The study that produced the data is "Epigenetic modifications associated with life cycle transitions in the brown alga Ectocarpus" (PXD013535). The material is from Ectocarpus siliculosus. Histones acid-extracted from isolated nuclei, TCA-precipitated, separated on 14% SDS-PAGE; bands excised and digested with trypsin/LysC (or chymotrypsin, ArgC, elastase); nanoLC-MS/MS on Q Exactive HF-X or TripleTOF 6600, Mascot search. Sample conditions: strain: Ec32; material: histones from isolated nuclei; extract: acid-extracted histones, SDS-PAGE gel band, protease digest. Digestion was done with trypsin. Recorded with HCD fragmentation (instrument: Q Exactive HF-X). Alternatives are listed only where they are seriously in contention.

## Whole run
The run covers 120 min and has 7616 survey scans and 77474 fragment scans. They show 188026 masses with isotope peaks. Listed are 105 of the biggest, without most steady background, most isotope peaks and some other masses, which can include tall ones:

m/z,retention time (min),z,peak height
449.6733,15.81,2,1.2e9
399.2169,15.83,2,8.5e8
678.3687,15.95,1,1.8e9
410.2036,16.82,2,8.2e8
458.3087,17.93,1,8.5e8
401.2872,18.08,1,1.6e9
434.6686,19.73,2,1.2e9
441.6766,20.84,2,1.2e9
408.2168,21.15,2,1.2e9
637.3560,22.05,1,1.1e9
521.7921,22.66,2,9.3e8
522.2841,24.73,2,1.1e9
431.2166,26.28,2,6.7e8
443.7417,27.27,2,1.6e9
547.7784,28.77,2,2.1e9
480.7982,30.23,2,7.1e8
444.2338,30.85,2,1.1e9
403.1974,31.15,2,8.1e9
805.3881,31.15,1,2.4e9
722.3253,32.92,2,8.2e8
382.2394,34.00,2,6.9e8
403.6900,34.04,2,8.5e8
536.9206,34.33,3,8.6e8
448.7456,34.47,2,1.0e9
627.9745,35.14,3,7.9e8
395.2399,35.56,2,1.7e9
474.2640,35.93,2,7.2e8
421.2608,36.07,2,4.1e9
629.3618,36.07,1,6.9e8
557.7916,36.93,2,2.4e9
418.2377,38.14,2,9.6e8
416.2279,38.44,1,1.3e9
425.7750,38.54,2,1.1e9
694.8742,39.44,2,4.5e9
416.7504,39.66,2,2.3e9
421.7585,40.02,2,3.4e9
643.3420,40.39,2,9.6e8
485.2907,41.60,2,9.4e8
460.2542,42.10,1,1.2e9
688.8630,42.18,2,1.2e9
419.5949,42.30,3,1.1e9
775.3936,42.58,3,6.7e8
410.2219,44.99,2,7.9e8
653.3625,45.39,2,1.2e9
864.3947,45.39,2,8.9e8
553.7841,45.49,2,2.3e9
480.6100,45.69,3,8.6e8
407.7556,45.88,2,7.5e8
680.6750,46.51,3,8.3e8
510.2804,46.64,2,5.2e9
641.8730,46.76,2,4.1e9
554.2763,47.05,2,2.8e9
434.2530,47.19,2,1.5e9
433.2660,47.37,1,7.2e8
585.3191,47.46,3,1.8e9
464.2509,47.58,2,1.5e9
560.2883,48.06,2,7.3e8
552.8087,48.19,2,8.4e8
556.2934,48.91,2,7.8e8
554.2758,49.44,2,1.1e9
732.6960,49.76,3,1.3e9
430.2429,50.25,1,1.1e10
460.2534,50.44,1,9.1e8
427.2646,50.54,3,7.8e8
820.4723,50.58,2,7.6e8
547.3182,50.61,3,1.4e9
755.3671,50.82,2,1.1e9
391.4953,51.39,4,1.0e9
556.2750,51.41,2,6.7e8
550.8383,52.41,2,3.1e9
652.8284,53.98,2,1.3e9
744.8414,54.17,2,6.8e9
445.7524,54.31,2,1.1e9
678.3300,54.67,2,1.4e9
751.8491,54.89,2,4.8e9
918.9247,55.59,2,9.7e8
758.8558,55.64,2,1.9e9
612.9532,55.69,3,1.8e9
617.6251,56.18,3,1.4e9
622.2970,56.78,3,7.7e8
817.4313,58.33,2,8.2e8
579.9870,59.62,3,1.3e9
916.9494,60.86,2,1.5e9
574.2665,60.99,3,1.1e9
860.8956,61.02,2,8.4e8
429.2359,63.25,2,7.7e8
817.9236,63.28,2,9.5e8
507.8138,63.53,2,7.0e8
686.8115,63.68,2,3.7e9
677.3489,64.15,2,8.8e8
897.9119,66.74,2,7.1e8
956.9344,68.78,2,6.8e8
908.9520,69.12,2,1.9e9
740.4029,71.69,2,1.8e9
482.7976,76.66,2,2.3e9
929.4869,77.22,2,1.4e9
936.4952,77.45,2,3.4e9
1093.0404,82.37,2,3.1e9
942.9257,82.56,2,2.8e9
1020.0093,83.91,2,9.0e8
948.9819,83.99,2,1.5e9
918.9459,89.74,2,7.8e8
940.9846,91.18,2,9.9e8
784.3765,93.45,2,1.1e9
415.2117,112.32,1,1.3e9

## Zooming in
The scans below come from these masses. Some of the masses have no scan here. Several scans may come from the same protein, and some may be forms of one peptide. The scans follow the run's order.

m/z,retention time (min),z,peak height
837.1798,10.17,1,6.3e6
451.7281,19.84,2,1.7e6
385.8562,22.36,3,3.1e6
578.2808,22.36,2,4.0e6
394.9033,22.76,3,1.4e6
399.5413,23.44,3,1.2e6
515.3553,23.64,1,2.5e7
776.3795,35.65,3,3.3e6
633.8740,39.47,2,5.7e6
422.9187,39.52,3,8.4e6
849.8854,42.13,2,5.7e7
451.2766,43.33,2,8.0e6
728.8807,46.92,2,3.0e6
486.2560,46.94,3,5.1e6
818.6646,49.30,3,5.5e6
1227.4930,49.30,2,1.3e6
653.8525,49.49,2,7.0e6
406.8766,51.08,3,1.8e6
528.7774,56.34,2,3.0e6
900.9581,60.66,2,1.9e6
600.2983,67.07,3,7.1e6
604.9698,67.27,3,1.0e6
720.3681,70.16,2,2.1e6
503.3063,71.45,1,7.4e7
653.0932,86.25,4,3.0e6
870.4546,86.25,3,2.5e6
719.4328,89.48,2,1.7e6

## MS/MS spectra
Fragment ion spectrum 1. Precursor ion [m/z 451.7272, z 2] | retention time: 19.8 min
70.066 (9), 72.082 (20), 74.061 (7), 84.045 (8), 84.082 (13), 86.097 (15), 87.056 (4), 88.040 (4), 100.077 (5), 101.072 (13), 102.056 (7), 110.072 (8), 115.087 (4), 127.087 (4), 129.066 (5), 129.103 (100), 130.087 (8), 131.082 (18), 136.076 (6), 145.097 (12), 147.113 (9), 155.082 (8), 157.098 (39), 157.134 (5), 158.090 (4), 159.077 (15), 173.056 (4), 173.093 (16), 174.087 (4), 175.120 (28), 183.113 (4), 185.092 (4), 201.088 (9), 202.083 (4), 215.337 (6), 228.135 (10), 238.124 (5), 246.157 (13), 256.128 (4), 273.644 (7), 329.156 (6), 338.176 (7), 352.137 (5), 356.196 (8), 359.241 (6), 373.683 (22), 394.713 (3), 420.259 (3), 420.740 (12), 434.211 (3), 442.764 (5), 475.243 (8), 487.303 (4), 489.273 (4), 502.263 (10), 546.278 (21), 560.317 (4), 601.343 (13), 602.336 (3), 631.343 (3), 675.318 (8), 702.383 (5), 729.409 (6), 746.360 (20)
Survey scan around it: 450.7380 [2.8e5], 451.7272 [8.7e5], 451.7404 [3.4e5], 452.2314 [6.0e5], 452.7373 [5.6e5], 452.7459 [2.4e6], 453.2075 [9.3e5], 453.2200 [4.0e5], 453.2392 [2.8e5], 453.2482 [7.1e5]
Peak labels:
175.12 → y1 +R
475.24 → y3 +HY
546.28 → y4 +A
273.64 → y4++
675.32 → y5 +E
746.36 → y6 +A
373.68 → y6++
157.10 → b2 +GV
228.14 → b3 +A
158.09 → y1-NH3
329.16 → y5-H2O++
129.10 → a2
173.09 → internal AE-CO
201.09 → internal AE
72.08 → imm V
84.05 → imm E-H2O
102.06 → imm E
110.07 → imm H
136.08 → imm Y
Putative IDs:
#1 GVAEAHYR | high, 99%
Protein: Glutamine synthetase (Esi_0072_0092, D8LSG6)

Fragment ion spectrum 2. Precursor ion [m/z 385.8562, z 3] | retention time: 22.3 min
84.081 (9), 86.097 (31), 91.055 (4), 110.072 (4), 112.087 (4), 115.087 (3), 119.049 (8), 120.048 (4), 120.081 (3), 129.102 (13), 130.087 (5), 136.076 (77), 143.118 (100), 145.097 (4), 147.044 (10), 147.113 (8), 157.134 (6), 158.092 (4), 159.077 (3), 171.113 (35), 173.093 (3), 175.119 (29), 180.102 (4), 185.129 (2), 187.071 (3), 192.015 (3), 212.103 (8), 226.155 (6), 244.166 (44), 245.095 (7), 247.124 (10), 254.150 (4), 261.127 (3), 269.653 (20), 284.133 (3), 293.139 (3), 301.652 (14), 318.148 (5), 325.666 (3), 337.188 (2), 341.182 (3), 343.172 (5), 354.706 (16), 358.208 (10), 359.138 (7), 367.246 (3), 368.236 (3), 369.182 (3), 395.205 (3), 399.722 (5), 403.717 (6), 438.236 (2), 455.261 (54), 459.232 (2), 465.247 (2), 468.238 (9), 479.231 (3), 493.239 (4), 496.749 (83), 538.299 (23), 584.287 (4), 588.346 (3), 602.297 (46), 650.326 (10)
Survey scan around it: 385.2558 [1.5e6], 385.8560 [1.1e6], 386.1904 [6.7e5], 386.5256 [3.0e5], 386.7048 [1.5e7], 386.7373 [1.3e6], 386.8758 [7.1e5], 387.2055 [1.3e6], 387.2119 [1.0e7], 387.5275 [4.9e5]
Peak labels:
175.12 → y1 +R
650.33 → y6
325.67 → y6++
403.72 → y7++ +R
468.24 → y8++ +E
496.75 → y9++ +G
158.09 → y1-NH3
395.21 → y7-NH3++
459.23 → y8-H2O++
212.10 → internal PGG
343.17 → internal GER
112.09 → imm R-NH3
136.08 → imm Y
Putative IDs:
#1 YGERPGGYTR | high, 99%
Protein: Large ribosomal subunit protein bL17c (Esi_0063_0061, D7G590)

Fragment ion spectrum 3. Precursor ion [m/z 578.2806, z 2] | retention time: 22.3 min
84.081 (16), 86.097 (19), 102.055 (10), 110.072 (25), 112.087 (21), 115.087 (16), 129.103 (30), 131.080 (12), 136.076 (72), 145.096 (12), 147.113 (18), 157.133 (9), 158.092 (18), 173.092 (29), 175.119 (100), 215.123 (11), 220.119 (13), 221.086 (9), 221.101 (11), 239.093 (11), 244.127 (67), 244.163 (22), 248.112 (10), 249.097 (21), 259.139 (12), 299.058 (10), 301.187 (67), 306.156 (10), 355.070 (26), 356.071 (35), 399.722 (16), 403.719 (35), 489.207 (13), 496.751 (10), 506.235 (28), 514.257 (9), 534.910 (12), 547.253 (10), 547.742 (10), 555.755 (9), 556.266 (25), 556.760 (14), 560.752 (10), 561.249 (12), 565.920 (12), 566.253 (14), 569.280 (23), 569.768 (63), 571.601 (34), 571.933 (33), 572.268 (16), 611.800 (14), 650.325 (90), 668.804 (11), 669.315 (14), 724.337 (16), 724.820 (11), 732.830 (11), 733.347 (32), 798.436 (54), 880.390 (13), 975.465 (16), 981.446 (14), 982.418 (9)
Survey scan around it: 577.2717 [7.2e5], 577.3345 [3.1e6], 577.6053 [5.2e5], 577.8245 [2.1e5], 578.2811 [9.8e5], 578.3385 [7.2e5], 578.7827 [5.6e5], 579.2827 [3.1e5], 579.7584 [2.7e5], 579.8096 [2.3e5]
Same neutral mass as scan 2, at another charge and at about the same time. Shared peaks include that scan's y1, y6, y7++ and y9++.
Peak labels:
175.12 → y1 +R
650.33 → y6
403.72 → y7++ +R
496.75 → y9++ +GE
506.24 → b4
880.39 → b8
981.45 → b9 +T
158.09 → y1-NH3
259.14 → y2-NH3
975.47 → y9-NH3
489.21 → b4-NH3
569.28 → parent-H2O++
569.77 → parent-NH3++
102.06 → imm E
112.09 → imm R-NH3
136.08 → imm Y
Putative IDs:
#1 YGERPGGYTR | high, 99%
Protein: Large ribosomal subunit protein bL17c (Esi_0063_0061, D7G590)

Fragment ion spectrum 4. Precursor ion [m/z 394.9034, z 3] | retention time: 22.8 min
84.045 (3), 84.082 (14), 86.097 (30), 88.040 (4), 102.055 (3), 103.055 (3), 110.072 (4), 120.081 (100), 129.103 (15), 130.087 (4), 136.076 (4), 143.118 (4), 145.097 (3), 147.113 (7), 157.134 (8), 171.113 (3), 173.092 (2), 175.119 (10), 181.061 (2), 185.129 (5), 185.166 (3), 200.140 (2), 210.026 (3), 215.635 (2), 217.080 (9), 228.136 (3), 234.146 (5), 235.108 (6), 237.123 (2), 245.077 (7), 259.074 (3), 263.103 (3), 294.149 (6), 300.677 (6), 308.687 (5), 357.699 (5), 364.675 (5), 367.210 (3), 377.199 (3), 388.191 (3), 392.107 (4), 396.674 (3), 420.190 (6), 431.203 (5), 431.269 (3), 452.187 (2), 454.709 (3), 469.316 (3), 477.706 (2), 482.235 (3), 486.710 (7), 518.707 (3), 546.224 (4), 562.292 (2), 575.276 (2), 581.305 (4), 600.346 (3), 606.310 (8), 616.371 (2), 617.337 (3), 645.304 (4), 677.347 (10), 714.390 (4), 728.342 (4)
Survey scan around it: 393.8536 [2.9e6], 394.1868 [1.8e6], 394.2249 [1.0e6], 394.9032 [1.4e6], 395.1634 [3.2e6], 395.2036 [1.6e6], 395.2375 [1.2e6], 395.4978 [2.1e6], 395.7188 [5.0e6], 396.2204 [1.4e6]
Peak labels:
147.11 → y1 +K
431.27 → y3 +QR
617.34 → y5 +AD
714.39 → y6 +P
357.70 → y6++
469.32 → b4
129.10 → y1-H2O
130.09 → y1-NH3
84.05 → imm Q-NH3
84.08 → imm K-NH3
86.10 → imm L/I
88.04 → imm D
Putative IDs:
#1 KLNLPADQRK | fairly high, 90%
Protein: Large ribosomal subunit protein bL17c (Esi_0063_0061, D7G590)

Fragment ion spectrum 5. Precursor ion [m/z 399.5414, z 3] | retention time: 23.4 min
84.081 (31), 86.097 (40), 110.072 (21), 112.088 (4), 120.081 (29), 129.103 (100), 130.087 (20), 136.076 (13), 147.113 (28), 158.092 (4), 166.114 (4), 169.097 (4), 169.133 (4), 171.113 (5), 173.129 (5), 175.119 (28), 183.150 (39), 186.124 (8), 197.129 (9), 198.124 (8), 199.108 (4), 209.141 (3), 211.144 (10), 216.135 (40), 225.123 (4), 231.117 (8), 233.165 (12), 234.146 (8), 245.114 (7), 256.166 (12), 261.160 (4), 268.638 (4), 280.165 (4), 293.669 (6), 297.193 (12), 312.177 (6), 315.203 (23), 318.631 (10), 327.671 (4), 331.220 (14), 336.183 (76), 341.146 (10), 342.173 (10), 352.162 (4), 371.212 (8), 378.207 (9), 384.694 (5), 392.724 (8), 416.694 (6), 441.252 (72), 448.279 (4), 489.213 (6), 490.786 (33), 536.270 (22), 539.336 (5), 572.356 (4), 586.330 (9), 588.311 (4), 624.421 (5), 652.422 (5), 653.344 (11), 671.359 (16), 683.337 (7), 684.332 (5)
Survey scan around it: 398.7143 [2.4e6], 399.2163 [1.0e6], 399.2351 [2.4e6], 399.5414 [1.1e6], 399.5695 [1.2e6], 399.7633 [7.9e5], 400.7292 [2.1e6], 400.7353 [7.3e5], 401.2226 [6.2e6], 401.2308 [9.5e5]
Peak labels:
147.11 → y1 +K
234.15 → y2 +S
448.28 → y4 +TL
352.16 → b3 +HVD
245.11 → b4++ +H
318.63 → b5++ +M(ox)
129.10 → y1-H2O
130.09 → y1-NH3
216.14 → y2-H2O
416.69 → b7-H2O++
209.14 → a2
378.21 → parent-CH4SO+++
84.08 → imm K-NH3
86.10 → imm L/I
110.07 → imm H
Putative IDs:
#1 HVDHM(ox)ITLSK | high, 99%
Protein: Large ribosomal subunit protein bL17c (Esi_0063_0061, D7G590)

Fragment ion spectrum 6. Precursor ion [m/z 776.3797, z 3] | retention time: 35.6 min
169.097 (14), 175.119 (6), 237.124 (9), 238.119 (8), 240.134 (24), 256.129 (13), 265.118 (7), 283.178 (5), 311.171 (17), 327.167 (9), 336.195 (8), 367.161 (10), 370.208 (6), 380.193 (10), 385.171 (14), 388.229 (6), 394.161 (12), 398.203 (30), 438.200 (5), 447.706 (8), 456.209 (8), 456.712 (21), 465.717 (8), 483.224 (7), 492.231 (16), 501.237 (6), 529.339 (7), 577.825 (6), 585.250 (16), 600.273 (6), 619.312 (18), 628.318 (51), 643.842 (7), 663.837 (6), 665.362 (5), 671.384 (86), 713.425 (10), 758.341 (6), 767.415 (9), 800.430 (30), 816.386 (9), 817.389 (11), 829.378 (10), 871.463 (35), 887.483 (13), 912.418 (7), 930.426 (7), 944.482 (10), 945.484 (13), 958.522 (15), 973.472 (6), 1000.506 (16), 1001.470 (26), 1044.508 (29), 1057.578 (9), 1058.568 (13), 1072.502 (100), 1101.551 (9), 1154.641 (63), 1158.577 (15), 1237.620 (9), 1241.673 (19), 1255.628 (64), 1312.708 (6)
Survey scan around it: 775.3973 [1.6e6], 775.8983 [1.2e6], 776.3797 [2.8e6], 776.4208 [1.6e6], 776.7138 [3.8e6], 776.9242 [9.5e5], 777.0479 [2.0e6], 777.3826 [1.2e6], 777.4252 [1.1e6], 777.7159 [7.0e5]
Peak labels:
175.12 → y1 +R
388.23 → y4 +AAA
671.38 → y7 +PSV
336.20 → y7++
800.43 → y8 +E
871.46 → y9 +A
1000.51 → y10 +E
1101.55 → y11 +T
1158.58 → y12 +G
1255.63 → y13 +P
628.32 → y13++
663.84 → y14++ +A
600.27 → b5
758.34 → b7 +GT
829.38 → b8 +A
930.43 → b9 +T
465.72 → b9++
1001.47 → b10 +A
501.24 → b10++
1072.50 → b11 +A
1237.62 → y13-H2O
619.31 → y13-H2O++
912.42 → b9-H2O
456.71 → b9-H2O++
492.23 → b10-H2O++
973.47 → a10
1044.51 → a11
169.10 → internal AP
238.12 → internal PGT-H2O
240.13 → internal AAP
256.13 → internal PGT
327.17 → internal APGT
385.17 → internal PGTE
456.21 → internal PGTEA
585.25 → internal PGTEAE
Putative IDs:
#1 ADRQEGTATAAPGTEAEPSVAAAR | high, 99%
Protein: Uncharacterized protein (Esi_0020_0117, D8LHX4)

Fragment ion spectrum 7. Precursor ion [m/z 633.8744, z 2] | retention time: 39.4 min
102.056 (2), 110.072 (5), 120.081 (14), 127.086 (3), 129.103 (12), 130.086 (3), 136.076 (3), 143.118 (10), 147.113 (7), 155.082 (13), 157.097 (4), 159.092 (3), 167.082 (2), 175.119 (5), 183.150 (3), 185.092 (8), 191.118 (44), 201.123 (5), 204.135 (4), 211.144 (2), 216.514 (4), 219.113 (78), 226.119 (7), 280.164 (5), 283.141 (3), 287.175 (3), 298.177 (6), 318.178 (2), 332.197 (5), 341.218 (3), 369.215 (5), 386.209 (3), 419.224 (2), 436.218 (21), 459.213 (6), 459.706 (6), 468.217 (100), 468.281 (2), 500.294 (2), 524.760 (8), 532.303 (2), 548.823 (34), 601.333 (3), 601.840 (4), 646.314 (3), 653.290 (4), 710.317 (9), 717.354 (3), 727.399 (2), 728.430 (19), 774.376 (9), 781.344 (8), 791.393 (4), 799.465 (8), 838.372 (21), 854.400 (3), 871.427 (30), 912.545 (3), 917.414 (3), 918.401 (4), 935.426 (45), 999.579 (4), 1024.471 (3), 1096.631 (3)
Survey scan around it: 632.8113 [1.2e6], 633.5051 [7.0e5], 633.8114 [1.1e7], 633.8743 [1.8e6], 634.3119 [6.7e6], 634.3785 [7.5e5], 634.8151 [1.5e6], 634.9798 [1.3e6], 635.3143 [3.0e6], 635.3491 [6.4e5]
Peak labels:
147.11 → y1 +K
532.30 → y4 +KQE
728.43 → y6 +PV
799.47 → y7 +A
912.55 → y8 +L
999.58 → y9 +S
500.29 → y9++
1096.63 → y10 +P
548.82 → y10++
468.28 → b5
129.10 → y1-H2O
130.09 → y1-NH3
143.12 → a2
102.06 → imm E
Putative IDs:
#1 GLPSLAPVKQEK | high, 99%
Protein: Translation elongation factor EF1B beta/delta subunit guanine nucleotide exchange domain-containing protein (Esi_0100_0099, D8LCD3)
Probably mixed in: AFLPGAGSM(ox)TNGK, charge 2, m/z 633.81; its peaks: y2 204.14, b2 219.11, y3 318.18, b3 332.20, y4 419.22, y6 653.29, y7 710.32, y8 781.34, y9 838.37, y10 935.43

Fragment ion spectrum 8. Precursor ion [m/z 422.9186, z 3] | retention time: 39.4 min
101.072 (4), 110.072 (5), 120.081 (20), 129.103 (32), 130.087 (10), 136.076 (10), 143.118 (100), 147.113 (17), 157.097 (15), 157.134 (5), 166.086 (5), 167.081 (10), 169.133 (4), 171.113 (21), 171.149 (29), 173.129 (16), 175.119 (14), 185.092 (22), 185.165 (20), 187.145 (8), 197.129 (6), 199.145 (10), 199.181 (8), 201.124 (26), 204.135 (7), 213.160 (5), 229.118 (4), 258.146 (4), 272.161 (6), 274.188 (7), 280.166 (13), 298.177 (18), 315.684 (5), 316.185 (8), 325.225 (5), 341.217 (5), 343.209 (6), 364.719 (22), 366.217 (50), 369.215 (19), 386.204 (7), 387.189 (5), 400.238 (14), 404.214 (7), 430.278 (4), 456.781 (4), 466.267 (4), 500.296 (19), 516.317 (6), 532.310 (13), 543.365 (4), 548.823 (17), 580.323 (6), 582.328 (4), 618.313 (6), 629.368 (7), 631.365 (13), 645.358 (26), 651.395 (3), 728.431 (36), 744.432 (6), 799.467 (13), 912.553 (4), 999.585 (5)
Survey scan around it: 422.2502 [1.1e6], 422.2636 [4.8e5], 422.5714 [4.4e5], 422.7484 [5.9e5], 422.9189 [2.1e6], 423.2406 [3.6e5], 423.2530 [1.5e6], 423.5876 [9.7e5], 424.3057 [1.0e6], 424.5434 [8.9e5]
The same neutral mass as scan 7, at another charge and at about the same time. The peaks in common include that scan's y1, y4, y6, y7, y8, y9, y9++ and y10++.
Peak labels:
147.11 → y1 +K
404.21 → y3 +QE
532.31 → y4 +K
728.43 → y6 +PV
364.72 → y6++
799.47 → y7 +A
400.24 → y7++
912.55 → y8 +L
456.78 → y8++
999.59 → y9 +S
500.30 → y9++
548.82 → y10++ +P
366.22 → y10+++
171.11 → b2 +GL
129.10 → y1-H2O
130.09 → y1-NH3
258.15 → y2-H2O
386.20 → y3-H2O
387.19 → y3-NH3
143.12 → a2
272.16 → internal SLA
280.17 → internal LPS-H2O
298.18 → internal LPS
325.23 → internal PVK
369.22 → internal PSLA
466.27 → internal PSLAP
582.33 → internal PVKQE
101.07 → imm Q
Putative IDs:
#1 GLPSLAPVKQEK | high, 99%
Protein: Translation elongation factor EF1B beta/delta subunit guanine nucleotide exchange domain-containing protein (Esi_0100_0099, D8LCD3)

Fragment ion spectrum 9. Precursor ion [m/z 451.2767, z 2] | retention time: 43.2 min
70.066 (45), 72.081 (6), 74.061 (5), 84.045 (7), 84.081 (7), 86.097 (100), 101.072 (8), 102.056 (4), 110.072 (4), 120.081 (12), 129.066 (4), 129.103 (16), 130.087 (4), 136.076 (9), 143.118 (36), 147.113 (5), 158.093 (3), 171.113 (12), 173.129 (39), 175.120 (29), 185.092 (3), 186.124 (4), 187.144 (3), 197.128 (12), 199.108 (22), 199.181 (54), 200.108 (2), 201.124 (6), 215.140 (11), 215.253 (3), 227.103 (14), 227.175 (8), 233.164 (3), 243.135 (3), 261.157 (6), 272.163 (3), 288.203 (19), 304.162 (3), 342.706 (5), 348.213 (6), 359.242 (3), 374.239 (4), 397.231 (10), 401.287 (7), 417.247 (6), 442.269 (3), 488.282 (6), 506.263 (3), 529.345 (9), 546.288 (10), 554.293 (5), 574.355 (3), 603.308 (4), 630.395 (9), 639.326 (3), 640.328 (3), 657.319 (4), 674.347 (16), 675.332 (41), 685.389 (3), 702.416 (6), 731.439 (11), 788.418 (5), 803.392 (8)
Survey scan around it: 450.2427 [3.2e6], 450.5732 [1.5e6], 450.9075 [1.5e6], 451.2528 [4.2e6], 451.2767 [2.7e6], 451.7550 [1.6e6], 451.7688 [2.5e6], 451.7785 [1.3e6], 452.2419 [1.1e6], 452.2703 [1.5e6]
Peak labels:
175.12 → y1 +R
288.20 → y2 +I
401.29 → y3 +I
529.35 → y4 +Q
630.40 → y5 +T
731.44 → y6 +T
171.11 → b2 +GL
272.16 → b3 +T
158.09 → y1-NH3
143.12 → a2
442.27 → parent-H2O++
74.06 → imm T
84.05 → imm Q-NH3
86.10 → imm L/I
101.07 → imm Q
Putative IDs:
#1 GLTTQIIR | high, 99%
Protein: Large ribosomal subunit protein bL17c (Esi_0063_0061, D7G590)

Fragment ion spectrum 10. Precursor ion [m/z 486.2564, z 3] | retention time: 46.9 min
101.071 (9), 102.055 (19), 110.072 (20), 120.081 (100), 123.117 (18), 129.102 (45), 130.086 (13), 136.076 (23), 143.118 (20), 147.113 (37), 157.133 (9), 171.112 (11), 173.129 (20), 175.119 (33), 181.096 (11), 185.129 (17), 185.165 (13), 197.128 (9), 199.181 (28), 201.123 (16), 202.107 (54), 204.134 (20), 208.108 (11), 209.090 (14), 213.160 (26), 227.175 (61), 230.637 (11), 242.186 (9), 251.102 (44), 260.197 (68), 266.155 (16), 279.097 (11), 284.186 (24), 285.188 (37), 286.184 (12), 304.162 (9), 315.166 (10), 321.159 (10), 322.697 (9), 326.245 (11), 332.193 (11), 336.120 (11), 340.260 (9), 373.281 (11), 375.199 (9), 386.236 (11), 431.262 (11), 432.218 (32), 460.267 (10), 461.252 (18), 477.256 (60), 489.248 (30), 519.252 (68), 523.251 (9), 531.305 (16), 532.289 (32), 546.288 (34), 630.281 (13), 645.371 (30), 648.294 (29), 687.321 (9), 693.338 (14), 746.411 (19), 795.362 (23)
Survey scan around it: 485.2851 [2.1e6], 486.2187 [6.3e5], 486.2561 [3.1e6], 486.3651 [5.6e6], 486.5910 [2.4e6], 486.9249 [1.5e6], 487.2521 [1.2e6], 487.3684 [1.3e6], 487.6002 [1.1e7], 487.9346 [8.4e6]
Peak labels:
175.12 → y1 +R
304.16 → y2 +E
375.20 → y3 +A
432.22 → y4 +G
519.25 → y5 +S
648.29 → y6 +E
795.36 → y7 +F
630.28 → y6-H2O
460.27 → b4-H2O
461.25 → b4-NH3
230.64 → b4-H2O++
531.31 → b5-H2O
532.29 → b5-NH3
266.16 → b5-H2O++
645.37 → b6-NH3
322.70 → b6-H2O++
101.07 → a1
102.06 → imm E
110.07 → imm H
120.08 → imm F
Putative IDs:
#1 QLVHALFESGAER | high, 99%
Protein: Large ribosomal subunit protein bL17c (Esi_0063_0061, D7G590)

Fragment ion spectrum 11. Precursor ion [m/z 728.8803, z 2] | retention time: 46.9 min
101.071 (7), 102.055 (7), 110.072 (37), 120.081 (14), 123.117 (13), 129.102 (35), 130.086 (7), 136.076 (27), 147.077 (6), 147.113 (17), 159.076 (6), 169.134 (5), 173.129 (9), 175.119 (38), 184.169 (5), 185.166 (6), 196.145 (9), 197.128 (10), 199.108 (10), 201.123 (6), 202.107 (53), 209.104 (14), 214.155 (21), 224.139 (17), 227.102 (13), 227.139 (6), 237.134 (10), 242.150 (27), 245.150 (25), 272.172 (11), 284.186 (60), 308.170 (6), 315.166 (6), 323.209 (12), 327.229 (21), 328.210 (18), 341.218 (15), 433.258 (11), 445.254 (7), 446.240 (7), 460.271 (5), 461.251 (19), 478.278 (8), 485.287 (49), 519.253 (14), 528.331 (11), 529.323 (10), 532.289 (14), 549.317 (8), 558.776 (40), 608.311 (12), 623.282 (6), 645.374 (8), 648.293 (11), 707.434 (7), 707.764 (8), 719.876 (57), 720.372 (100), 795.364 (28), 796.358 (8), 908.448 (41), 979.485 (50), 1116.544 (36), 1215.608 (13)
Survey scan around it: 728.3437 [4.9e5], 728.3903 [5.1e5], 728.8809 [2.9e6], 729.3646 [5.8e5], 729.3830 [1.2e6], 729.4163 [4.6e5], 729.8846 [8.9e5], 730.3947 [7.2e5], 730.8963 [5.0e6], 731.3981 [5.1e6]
The same neutral mass as scan 10, at another charge and at about the same time. The peaks in common include scan 10's y1, y5, y6 and y7.
Peak labels:
175.12 → y1 +R
519.25 → y5
648.29 → y6 +E
795.36 → y7 +F
908.45 → y8 +L
979.49 → y9 +A
1116.54 → y10 +H
558.78 → y10++
1215.61 → y11 +V
608.31 → y11++
242.15 → b2 +QL
341.22 → b3 +V
478.28 → b4 +H
549.32 → b5 +A
224.14 → b2-H2O
323.21 → b3-H2O
460.27 → b4-H2O
461.25 → b4-NH3
532.29 → b5-NH3
645.37 → b6-NH3
101.07 → a1
214.16 → a2
719.88 → parent-H2O++
720.37 → parent-NH3++
209.10 → internal HA
237.13 → internal VH
308.17 → internal VHA
102.06 → imm E
110.07 → imm H
120.08 → imm F
Putative IDs:
#1 QLVHALFESGAER | high, 99%
Protein: Large ribosomal subunit protein bL17c (Esi_0063_0061, D7G590)

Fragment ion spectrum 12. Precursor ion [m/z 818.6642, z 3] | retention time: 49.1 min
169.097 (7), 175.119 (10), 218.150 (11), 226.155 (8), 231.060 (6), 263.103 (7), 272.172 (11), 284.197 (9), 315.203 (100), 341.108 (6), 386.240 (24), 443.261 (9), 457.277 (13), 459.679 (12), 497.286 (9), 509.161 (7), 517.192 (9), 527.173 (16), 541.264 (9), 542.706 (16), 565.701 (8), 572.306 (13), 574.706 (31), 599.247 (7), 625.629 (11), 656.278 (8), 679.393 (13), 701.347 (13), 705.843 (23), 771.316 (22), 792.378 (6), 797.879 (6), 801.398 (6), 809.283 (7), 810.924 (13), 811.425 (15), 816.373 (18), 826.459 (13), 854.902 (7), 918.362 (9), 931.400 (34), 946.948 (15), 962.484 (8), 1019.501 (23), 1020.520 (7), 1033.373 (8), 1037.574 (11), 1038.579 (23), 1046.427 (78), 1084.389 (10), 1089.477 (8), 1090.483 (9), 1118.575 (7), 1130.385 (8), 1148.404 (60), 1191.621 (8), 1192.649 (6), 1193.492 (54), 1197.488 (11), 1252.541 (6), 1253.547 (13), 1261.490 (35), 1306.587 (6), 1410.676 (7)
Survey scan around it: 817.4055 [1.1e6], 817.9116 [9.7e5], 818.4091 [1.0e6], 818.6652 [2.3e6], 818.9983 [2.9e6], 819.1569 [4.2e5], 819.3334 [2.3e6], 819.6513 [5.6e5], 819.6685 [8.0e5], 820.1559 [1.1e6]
Peak labels:
218.15 → y2 +AK
315.20 → y3 +P
386.24 → y4 +A
457.28 → y5 +A
572.31 → y6 +D
701.35 → y7 +E
816.37 → y8 +D
931.40 → y9 +D
1046.43 → y10 +D
1193.49 → y11 +F
1306.59 → y12 +L
226.16 → b2 +KP
541.26 → b5 +EAD
771.32 → b7 +DD
459.68 → b8++ +M(ox)
1033.37 → b9 +D
517.19 → b9++
1148.40 → b10 +D
574.71 → b10++
1261.49 → b11 +L
169.10 → b3-H2O++
1130.39 → b10-H2O
565.70 → b10-H2O++
1197.49 → b11-CH4SO
231.06 → internal DD
263.10 → internal FD
Putative IDs:
#1 KPEADDDM(ox)DDLFDDDEDAAPAK | high, 99%
Protein: Translation elongation factor EF1B beta/delta subunit guanine nucleotide exchange domain-containing protein (Esi_0100_0099, D8LCD3)
Probably mixed in: RTSVQGQTGAHATDPSNTTVFVGGINDSVTEK, charge 4, m/z 819.40; its peaks: y7 792.38, y9 962.48, y10 1019.50, y11 1118.58, b14 1410.68

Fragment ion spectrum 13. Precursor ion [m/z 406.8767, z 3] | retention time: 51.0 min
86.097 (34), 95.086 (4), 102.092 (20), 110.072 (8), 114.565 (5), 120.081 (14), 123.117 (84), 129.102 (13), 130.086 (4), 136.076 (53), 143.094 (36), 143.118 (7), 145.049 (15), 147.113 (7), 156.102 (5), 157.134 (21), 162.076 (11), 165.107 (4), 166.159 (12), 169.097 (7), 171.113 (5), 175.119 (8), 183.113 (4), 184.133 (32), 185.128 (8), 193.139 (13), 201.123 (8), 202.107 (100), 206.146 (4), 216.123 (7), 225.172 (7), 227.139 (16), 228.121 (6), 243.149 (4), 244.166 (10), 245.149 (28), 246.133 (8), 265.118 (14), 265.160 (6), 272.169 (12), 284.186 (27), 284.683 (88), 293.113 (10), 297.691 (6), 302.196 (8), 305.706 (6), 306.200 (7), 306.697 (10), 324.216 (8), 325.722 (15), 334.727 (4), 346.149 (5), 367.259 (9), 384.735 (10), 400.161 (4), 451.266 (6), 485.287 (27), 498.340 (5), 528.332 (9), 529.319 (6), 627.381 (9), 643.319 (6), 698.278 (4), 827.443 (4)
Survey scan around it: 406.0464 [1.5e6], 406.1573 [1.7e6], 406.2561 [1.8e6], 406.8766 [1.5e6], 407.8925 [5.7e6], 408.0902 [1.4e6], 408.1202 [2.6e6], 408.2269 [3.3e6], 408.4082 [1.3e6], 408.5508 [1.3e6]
Peak labels:
147.11 → y1 +K
244.17 → y2 +P
643.32 → y5 +DFH
827.44 → y7 +AL
293.11 → b2 +YE
129.10 → y1-H2O
130.09 → y1-NH3
227.14 → y2-NH3
265.12 → a2
86.10 → imm L/I
110.07 → imm H
120.08 → imm F
136.08 → imm Y
Putative IDs:
#1 YEVALDFHPK | high, 99%
Protein: Uncharacterized protein (Esi_0020_0117, D8LHX4)

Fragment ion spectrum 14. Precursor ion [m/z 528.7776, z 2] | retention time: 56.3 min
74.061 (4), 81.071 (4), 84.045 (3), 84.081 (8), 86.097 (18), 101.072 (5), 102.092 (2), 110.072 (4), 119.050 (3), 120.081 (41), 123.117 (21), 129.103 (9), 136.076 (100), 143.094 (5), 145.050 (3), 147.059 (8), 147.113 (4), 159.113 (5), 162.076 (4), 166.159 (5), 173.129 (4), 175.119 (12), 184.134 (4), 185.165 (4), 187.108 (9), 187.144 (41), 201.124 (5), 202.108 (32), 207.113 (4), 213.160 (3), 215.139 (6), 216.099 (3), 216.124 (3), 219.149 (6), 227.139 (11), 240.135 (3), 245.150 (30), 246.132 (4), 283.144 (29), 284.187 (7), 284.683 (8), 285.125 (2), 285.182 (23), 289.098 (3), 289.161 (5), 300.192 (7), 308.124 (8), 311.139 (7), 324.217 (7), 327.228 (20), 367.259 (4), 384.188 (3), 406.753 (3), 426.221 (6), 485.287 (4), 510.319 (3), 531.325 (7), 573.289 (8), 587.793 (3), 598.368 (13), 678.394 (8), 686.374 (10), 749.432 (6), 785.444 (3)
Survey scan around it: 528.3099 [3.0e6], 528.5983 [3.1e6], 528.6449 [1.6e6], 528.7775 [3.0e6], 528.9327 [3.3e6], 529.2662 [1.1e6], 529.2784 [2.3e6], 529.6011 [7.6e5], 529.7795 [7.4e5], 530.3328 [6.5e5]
Peak labels:
175.12 → y1 +R
531.33 → y5
678.39 → y6 +F
749.43 → y7 +A
308.12 → b3 +SGY
300.19 → internal SLV
86.10 → imm L/I
120.08 → imm F
136.08 → imm Y
Putative IDs:
#1 SGYAFGSLVR | low, 55%
Protein: Uncharacterized protein (Esi_0020_0117, D8LHX4), if the peptide is right

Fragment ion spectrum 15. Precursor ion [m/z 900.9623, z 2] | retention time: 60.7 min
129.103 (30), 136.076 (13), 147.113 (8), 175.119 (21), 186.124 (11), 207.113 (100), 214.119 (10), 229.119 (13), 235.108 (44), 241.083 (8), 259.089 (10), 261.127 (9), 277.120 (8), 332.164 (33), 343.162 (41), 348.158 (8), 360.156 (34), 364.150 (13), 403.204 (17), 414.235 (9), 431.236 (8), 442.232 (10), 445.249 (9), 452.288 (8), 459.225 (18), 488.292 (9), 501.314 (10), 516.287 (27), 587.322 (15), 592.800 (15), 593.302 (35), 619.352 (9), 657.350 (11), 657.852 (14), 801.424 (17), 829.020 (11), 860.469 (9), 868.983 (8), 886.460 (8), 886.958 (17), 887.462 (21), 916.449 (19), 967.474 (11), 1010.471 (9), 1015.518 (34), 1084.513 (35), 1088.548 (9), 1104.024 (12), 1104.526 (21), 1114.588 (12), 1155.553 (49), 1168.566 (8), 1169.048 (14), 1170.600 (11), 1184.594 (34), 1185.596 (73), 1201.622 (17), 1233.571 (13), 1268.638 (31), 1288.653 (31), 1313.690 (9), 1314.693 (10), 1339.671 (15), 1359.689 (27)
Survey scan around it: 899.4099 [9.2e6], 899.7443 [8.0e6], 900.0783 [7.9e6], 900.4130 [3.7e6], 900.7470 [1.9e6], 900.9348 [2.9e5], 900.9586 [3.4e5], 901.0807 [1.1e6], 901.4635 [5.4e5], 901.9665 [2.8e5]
Peak labels:
175.12 → y1 +R
501.31 → y4 +LNV
801.42 → y7 +AND
916.45 → y8 +D
1015.52 → y9 +V
1114.59 → y10 +V
1201.62 → y11 +S
1288.65 → y12 +S
1359.69 → y13 +A
229.12 → b2 +VE
343.16 → b3 +N
442.23 → b4 +V
1184.59 → y11-NH3
592.80 → y11-NH3++
414.24 → a4
Putative IDs:
#1 VENVASSVVDANDLNVR | high, 99%
Protein: Glutamine synthetase (Esi_0072_0092, D8LSG6)

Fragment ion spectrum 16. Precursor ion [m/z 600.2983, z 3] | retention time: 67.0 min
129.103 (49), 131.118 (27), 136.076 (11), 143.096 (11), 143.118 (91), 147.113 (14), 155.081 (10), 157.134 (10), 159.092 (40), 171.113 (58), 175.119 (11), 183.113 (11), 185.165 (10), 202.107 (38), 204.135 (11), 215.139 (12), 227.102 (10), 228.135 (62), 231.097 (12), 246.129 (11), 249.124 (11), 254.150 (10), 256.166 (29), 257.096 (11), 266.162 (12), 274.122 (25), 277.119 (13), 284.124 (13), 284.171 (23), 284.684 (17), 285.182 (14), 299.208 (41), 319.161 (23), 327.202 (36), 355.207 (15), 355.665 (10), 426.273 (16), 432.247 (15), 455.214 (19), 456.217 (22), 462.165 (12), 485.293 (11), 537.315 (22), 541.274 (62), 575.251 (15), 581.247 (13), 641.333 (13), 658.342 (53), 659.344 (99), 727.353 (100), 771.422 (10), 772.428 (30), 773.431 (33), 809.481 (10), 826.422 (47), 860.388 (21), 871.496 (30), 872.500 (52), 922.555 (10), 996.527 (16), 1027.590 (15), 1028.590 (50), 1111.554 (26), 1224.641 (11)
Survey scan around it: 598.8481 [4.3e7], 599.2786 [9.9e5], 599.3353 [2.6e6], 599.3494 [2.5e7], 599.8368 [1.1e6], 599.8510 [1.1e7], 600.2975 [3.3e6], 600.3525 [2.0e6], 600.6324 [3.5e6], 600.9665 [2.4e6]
Peak labels:
147.11 → y1 +K
284.17 → y2 +H
355.21 → y3 +A
541.27 → y5 +GE
727.35 → y6 +W
826.42 → y7 +V
996.53 → y9 +GL
1111.55 → y10 +D
1224.64 → y11 +I
274.12 → b2 +IC(cam)
575.25 → b5 +ATE
860.39 → b8 +IDG
129.10 → y1-H2O
266.16 → y2-H2O
355.67 → y6-NH3++
246.13 → a2
462.17 → internal C(cam)ATE
159.09 → imm W
Putative IDs:
#1 IC(cam)ATEIDGLVWGEAHK | high, 99%
Protein: Translation elongation factor EF1B beta/delta subunit guanine nucleotide exchange domain-containing protein (Esi_0100_0099, D8LCD3)

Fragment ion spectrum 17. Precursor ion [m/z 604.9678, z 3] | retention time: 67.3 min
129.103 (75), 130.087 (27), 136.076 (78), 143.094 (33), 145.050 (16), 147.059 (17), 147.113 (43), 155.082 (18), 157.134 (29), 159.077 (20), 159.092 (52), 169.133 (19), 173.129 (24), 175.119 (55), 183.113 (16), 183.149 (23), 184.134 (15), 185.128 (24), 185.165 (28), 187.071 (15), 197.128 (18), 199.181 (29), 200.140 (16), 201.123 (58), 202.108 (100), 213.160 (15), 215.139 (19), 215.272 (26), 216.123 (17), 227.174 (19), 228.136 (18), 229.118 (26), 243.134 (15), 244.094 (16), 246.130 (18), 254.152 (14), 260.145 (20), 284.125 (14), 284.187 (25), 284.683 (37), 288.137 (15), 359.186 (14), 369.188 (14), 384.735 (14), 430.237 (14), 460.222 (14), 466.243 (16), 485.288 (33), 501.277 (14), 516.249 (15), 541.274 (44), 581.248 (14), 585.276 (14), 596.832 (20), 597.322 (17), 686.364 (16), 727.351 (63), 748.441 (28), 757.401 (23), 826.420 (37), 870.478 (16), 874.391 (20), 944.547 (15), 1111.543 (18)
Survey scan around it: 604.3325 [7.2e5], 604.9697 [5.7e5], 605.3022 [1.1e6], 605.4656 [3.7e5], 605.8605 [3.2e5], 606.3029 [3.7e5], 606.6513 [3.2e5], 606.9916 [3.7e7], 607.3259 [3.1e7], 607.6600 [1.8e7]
Against scan 16, the neutral mass is about 14.01 Da heavier. Recurring here: scan 16's y1, y5, y6, y7 and y10. Moved by the same mass: that scan's b2 to 288.14, b8 to 874.39.
Peak labels:
147.11 → y1 +K
541.27 → y5
727.35 → y6 +W
826.42 → y7 +V
1111.54 → y10 +DGL
288.14 → b2 +IC(pam)
460.22 → b4 +AT
874.39 → b8
129.10 → y1-H2O
130.09 → y1-NH3
466.24 → y4-H2O
260.15 → a2
159.09 → imm W
Putative IDs:
#1 IC(pam)ATEIDGLVWGEAHK | medium, 70%
Protein: Translation elongation factor EF1B beta/delta subunit guanine nucleotide exchange domain-containing protein (Esi_0100_0099, D8LCD3), if the peptide is right

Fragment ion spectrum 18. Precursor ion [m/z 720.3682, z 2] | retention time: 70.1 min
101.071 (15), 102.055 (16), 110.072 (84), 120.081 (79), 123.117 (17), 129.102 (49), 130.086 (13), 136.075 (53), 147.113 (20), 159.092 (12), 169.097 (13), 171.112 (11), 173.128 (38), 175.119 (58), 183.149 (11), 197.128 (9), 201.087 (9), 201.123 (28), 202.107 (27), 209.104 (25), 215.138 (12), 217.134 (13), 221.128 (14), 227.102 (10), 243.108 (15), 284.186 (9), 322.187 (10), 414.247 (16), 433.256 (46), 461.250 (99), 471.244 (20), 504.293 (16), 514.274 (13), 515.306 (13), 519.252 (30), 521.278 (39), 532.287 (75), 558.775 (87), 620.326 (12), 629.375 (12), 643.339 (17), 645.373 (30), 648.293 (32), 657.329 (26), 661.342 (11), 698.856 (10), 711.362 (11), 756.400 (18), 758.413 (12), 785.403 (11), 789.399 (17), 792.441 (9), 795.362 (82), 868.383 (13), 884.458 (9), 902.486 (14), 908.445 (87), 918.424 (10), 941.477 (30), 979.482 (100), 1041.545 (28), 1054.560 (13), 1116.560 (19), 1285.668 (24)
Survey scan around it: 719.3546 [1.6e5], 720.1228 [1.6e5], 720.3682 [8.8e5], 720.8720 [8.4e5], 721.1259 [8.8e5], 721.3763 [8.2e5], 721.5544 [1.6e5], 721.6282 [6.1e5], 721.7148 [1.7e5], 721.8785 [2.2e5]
Compared with scan 11, this peptide measures about 17.02 Da lighter. Shared peaks include that scan's y1, y5, y6, y7, y8, y9 and y10++. Shifted by that mass: scan 11's b4 to 461.25, b5 to 532.29.
Peak labels:
175.12 → y1 +R
519.25 → y5
648.29 → y6 +E
795.36 → y7 +F
908.45 → y8 +L
979.48 → y9 +A
558.78 → y10++ +H
461.25 → b4
532.29 → b5 +A
645.37 → b6 +L
792.44 → b7 +F
514.27 → b5-H2O
197.13 → a2
433.26 → a4
504.29 → a5
711.36 → parent-H2O++
201.09 → internal AE
209.10 → internal HA
322.19 → internal HAL
101.07 → imm Q
102.06 → imm E
110.07 → imm H
120.08 → imm F
Putative IDs:
#1 (pyro)-QLVHALFESGAER | high, 99%
Protein: Large ribosomal subunit protein bL17c (Esi_0063_0061, D7G590)

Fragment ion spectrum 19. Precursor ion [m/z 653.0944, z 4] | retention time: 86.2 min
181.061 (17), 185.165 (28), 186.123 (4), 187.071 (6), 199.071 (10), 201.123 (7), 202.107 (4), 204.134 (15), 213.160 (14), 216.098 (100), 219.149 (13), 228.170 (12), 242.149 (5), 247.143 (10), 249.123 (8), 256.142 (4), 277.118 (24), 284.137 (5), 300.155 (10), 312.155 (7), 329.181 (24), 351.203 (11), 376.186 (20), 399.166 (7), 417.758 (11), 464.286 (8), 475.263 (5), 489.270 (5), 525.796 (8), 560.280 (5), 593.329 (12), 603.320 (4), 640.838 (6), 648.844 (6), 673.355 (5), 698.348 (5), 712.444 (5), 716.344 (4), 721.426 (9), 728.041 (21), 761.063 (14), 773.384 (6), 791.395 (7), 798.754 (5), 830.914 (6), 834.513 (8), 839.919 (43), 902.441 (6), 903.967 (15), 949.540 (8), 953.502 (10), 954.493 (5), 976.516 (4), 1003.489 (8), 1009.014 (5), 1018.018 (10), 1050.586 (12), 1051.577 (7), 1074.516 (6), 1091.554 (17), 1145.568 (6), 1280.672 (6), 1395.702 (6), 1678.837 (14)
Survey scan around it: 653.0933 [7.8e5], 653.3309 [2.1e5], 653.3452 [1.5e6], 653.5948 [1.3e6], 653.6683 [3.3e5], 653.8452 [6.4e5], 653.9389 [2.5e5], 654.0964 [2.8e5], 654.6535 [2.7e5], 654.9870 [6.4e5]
Peak labels:
204.13 → y2 +GK
351.20 → y3 +F
464.29 → y4 +L
593.33 → y5 +E
721.43 → y6 +K
834.51 → y7 +L
417.76 → y7++
949.54 → y8 +D
1050.59 → y9 +T
525.80 → y9++
1280.67 → y11 +TE
640.84 → y11++
1395.70 → y12 +D
698.35 → y12++
791.40 → y13++ +W
1678.84 → y14 +P
839.92 → y14++
560.28 → y14+++
903.97 → y15++ +K
953.50 → y16++ +V
1018.02 → y17++ +E
1091.55 → y18++ +F
728.04 → y18+++
761.06 → y19+++ +V
798.75 → y20+++ +I
216.10 → b2 +SQ
329.18 → b3 +I
830.91 → b14++
1009.01 → b17++ +DLK
186.12 → y2-H2O
199.07 → b2-NH3
312.16 → b3-NH3
185.17 → internal IV-CO
213.16 → internal IV
219.15 → internal VF-CO
228.17 → internal VK
242.15 → internal QI
247.14 → internal VF
249.12 → internal FE-CO
256.14 → internal PW-CO
277.12 → internal FE
284.14 → internal PW
376.19 → internal VFE
399.17 → internal PWD
489.27 → internal IVFE
Putative IDs:
#1 SQIVFEVKPWDTETDLKELFGK | high, 99%
Protein: Translation elongation factor EF1B beta/delta subunit guanine nucleotide exchange domain-containing protein (Esi_0100_0099, D8LCD3)

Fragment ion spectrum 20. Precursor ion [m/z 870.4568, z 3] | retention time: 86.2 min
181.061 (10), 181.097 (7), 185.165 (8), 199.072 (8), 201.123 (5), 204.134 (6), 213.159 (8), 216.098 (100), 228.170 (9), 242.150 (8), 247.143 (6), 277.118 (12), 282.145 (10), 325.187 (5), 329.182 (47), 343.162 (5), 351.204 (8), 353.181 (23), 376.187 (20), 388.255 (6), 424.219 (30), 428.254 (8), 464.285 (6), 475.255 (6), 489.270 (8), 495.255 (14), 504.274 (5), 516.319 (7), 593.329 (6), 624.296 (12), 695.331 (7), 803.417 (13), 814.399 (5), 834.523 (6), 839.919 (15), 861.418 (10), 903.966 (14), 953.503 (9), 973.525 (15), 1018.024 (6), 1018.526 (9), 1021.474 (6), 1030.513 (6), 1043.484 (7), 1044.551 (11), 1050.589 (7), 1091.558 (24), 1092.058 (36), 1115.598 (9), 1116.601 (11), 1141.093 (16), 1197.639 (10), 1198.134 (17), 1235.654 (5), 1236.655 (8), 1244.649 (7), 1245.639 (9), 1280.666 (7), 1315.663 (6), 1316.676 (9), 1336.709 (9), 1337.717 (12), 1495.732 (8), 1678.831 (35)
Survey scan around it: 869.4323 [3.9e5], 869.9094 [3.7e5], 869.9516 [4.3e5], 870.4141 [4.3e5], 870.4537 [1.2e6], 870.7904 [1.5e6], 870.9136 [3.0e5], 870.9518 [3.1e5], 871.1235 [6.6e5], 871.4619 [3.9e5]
The same neutral mass as scan 19, at another charge and at about the same time. Shared peaks include that scan's y9, y11, y14, y14++, y15++, y16++, y17++ and y18++.
Peak labels:
204.13 → y2 +GK
351.20 → y3 +F
464.29 → y4 +L
593.33 → y5 +E
1050.59 → y9
1280.67 → y11 +TE
1678.83 → y14 +PWD
839.92 → y14++
903.97 → y15++ +K
953.50 → y16++ +V
1018.02 → y17++ +E
1091.56 → y18++ +F
1141.09 → y19++ +V
1197.64 → y20++ +I
216.10 → b2 +SQ
329.18 → b3 +I
428.25 → b4 +V
199.07 → b2-NH3
185.17 → internal IV-CO
213.16 → internal IV
228.17 → internal VK
242.15 → internal QI
247.14 → internal VF
277.12 → internal FE
376.19 → internal VFE
475.26 → internal VFEV
489.27 → internal IVFE
1018.53 → y17++ isotope
1092.06 → y18++ isotope
1198.13 → y20++ isotope
Putative IDs:
#1 SQIVFEVKPWDTETDLKELFGK | high, 99%
Protein: Translation elongation factor EF1B beta/delta subunit guanine nucleotide exchange domain-containing protein (Esi_0100_0099, D8LCD3)

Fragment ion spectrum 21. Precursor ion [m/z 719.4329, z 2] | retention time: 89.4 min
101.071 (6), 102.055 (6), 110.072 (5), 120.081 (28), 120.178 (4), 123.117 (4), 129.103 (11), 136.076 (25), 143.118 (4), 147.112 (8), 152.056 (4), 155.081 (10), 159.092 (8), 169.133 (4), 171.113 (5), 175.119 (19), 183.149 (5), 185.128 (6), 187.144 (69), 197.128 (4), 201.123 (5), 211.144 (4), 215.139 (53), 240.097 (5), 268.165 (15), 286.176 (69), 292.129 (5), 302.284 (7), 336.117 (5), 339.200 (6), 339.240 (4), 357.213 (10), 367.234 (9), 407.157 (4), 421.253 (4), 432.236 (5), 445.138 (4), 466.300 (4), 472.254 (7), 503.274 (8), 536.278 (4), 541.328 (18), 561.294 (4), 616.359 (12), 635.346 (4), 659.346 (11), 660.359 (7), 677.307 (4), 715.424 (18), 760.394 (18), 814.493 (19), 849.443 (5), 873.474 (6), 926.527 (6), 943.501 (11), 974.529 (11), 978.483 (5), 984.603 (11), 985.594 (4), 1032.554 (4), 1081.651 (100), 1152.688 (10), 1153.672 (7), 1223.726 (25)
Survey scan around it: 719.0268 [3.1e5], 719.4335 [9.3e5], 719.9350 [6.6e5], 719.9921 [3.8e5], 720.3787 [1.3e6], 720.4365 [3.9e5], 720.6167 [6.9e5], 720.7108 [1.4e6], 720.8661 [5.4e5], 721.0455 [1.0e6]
Peak labels:
175.12 → y1 +R
432.24 → y3 +AW
503.27 → y4 +A
616.36 → y5 +L
715.42 → y6 +V
814.49 → y7 +V
984.60 → y9 +GL
1081.65 → y10 +P
541.33 → y10++
1152.69 → y11 +A
1223.73 → y12 +A
215.14 → b2 +TI
286.18 → b3 +A
357.21 → b4 +A
197.13 → b2-H2O
268.17 → b3-H2O
339.20 → b4-H2O
187.14 → a2
143.12 → internal GL-CO
155.08 → internal PG
171.11 → internal GL
185.13 → internal IA
367.23 → internal PGLV
466.30 → internal PGLVV
159.09 → imm W
Putative IDs:
#1 TIAAPGLVVLAAWR | high, 99%
Protein: Uncharacterized protein (Esi_0020_0117, D8LHX4)

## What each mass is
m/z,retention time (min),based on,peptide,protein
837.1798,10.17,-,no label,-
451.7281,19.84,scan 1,GVAEAHYR,Glutamine synthetase (D8LSG6)
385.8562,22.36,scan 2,YGERPGGYTR,Large ribosomal subunit protein bL17c (D7G590)
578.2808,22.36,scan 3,YGERPGGYTR,Large ribosomal subunit protein bL17c (D7G590)
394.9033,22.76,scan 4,KLNLPADQRK,Large ribosomal subunit protein bL17c (D7G590)
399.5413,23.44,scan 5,HVDHM(ox)ITLSK,Large ribosomal subunit protein bL17c (D7G590)
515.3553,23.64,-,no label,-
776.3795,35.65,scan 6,ADRQEGTATAAPGTEAEPSVAAAR,Uncharacterized protein (D8LHX4)
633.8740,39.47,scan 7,GLPSLAPVKQEK,Translation elongation factor EF1B beta/delta subunit guanine nucleotide exchange domain-containing protein (D8LCD3)
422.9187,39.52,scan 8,GLPSLAPVKQEK,Translation elongation factor EF1B beta/delta subunit guanine nucleotide exchange domain-containing protein (D8LCD3)
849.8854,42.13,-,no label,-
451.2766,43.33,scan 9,GLTTQIIR,Large ribosomal subunit protein bL17c (D7G590)
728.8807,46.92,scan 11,QLVHALFESGAER,Large ribosomal subunit protein bL17c (D7G590)
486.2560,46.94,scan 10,QLVHALFESGAER,Large ribosomal subunit protein bL17c (D7G590)
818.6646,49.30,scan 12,KPEADDDM(ox)DDLFDDDEDAAPAK,Translation elongation factor EF1B beta/delta subunit guanine nucleotide exchange domain-containing protein (D8LCD3)
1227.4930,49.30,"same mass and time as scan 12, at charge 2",KPEADDDM(ox)DDLFDDDEDAAPAK,Translation elongation factor EF1B beta/delta subunit guanine nucleotide exchange domain-containing protein (D8LCD3)
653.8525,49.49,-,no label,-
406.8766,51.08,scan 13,YEVALDFHPK,Uncharacterized protein (D8LHX4)
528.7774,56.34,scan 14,SGYAFGSLVR (uncertain),"Uncharacterized protein (D8LHX4), if the peptide is right"
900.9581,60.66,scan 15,VENVASSVVDANDLNVR,Glutamine synthetase (D8LSG6)
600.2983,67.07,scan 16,IC(cam)ATEIDGLVWGEAHK,Translation elongation factor EF1B beta/delta subunit guanine nucleotide exchange domain-containing protein (D8LCD3)
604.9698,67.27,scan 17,IC(pam)ATEIDGLVWGEAHK (uncertain),"Translation elongation factor EF1B beta/delta subunit guanine nucleotide exchange domain-containing protein (D8LCD3), if the peptide is right"
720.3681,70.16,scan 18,(pyro)-QLVHALFESGAER,Large ribosomal subunit protein bL17c (D7G590)
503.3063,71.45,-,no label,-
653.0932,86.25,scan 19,SQIVFEVKPWDTETDLKELFGK,Translation elongation factor EF1B beta/delta subunit guanine nucleotide exchange domain-containing protein (D8LCD3)
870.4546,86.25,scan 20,SQIVFEVKPWDTETDLKELFGK,Translation elongation factor EF1B beta/delta subunit guanine nucleotide exchange domain-containing protein (D8LCD3)
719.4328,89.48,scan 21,TIAAPGLVVLAAWR,Uncharacterized protein (D8LHX4)

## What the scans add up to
- Scans 1 and 15: 2 peptides of Glutamine synthetase (Esi_0072_0092, D8LSG6). These scans cover residues 28-44 and 218-225 of its 407 residues.
- Scans 2, 3, 4, 5, 9, 10, 11 and 18: 5 peptides of Large ribosomal subunit protein bL17c (Esi_0063_0061, D7G590). These scans cover residues 74-83, 88-95, 112-121 and 139-161 of its 181 residues.
- Scans 6, 13 and 21: 3 peptides of Uncharacterized protein (Esi_0020_0117, D8LHX4). These scans cover residues 134-157 and 215-238 of its 258 residues. Scan 14 may belong here too.
- Scans 7, 8, 12, 16, 19 and 20: 4 peptides of Translation elongation factor EF1B beta/delta subunit guanine nucleotide exchange domain-containing protein (Esi_0100_0099, D8LCD3). These scans cover residues 34-45, 50-71 and 96-133 of its 182 residues. Scan 17 may belong here too.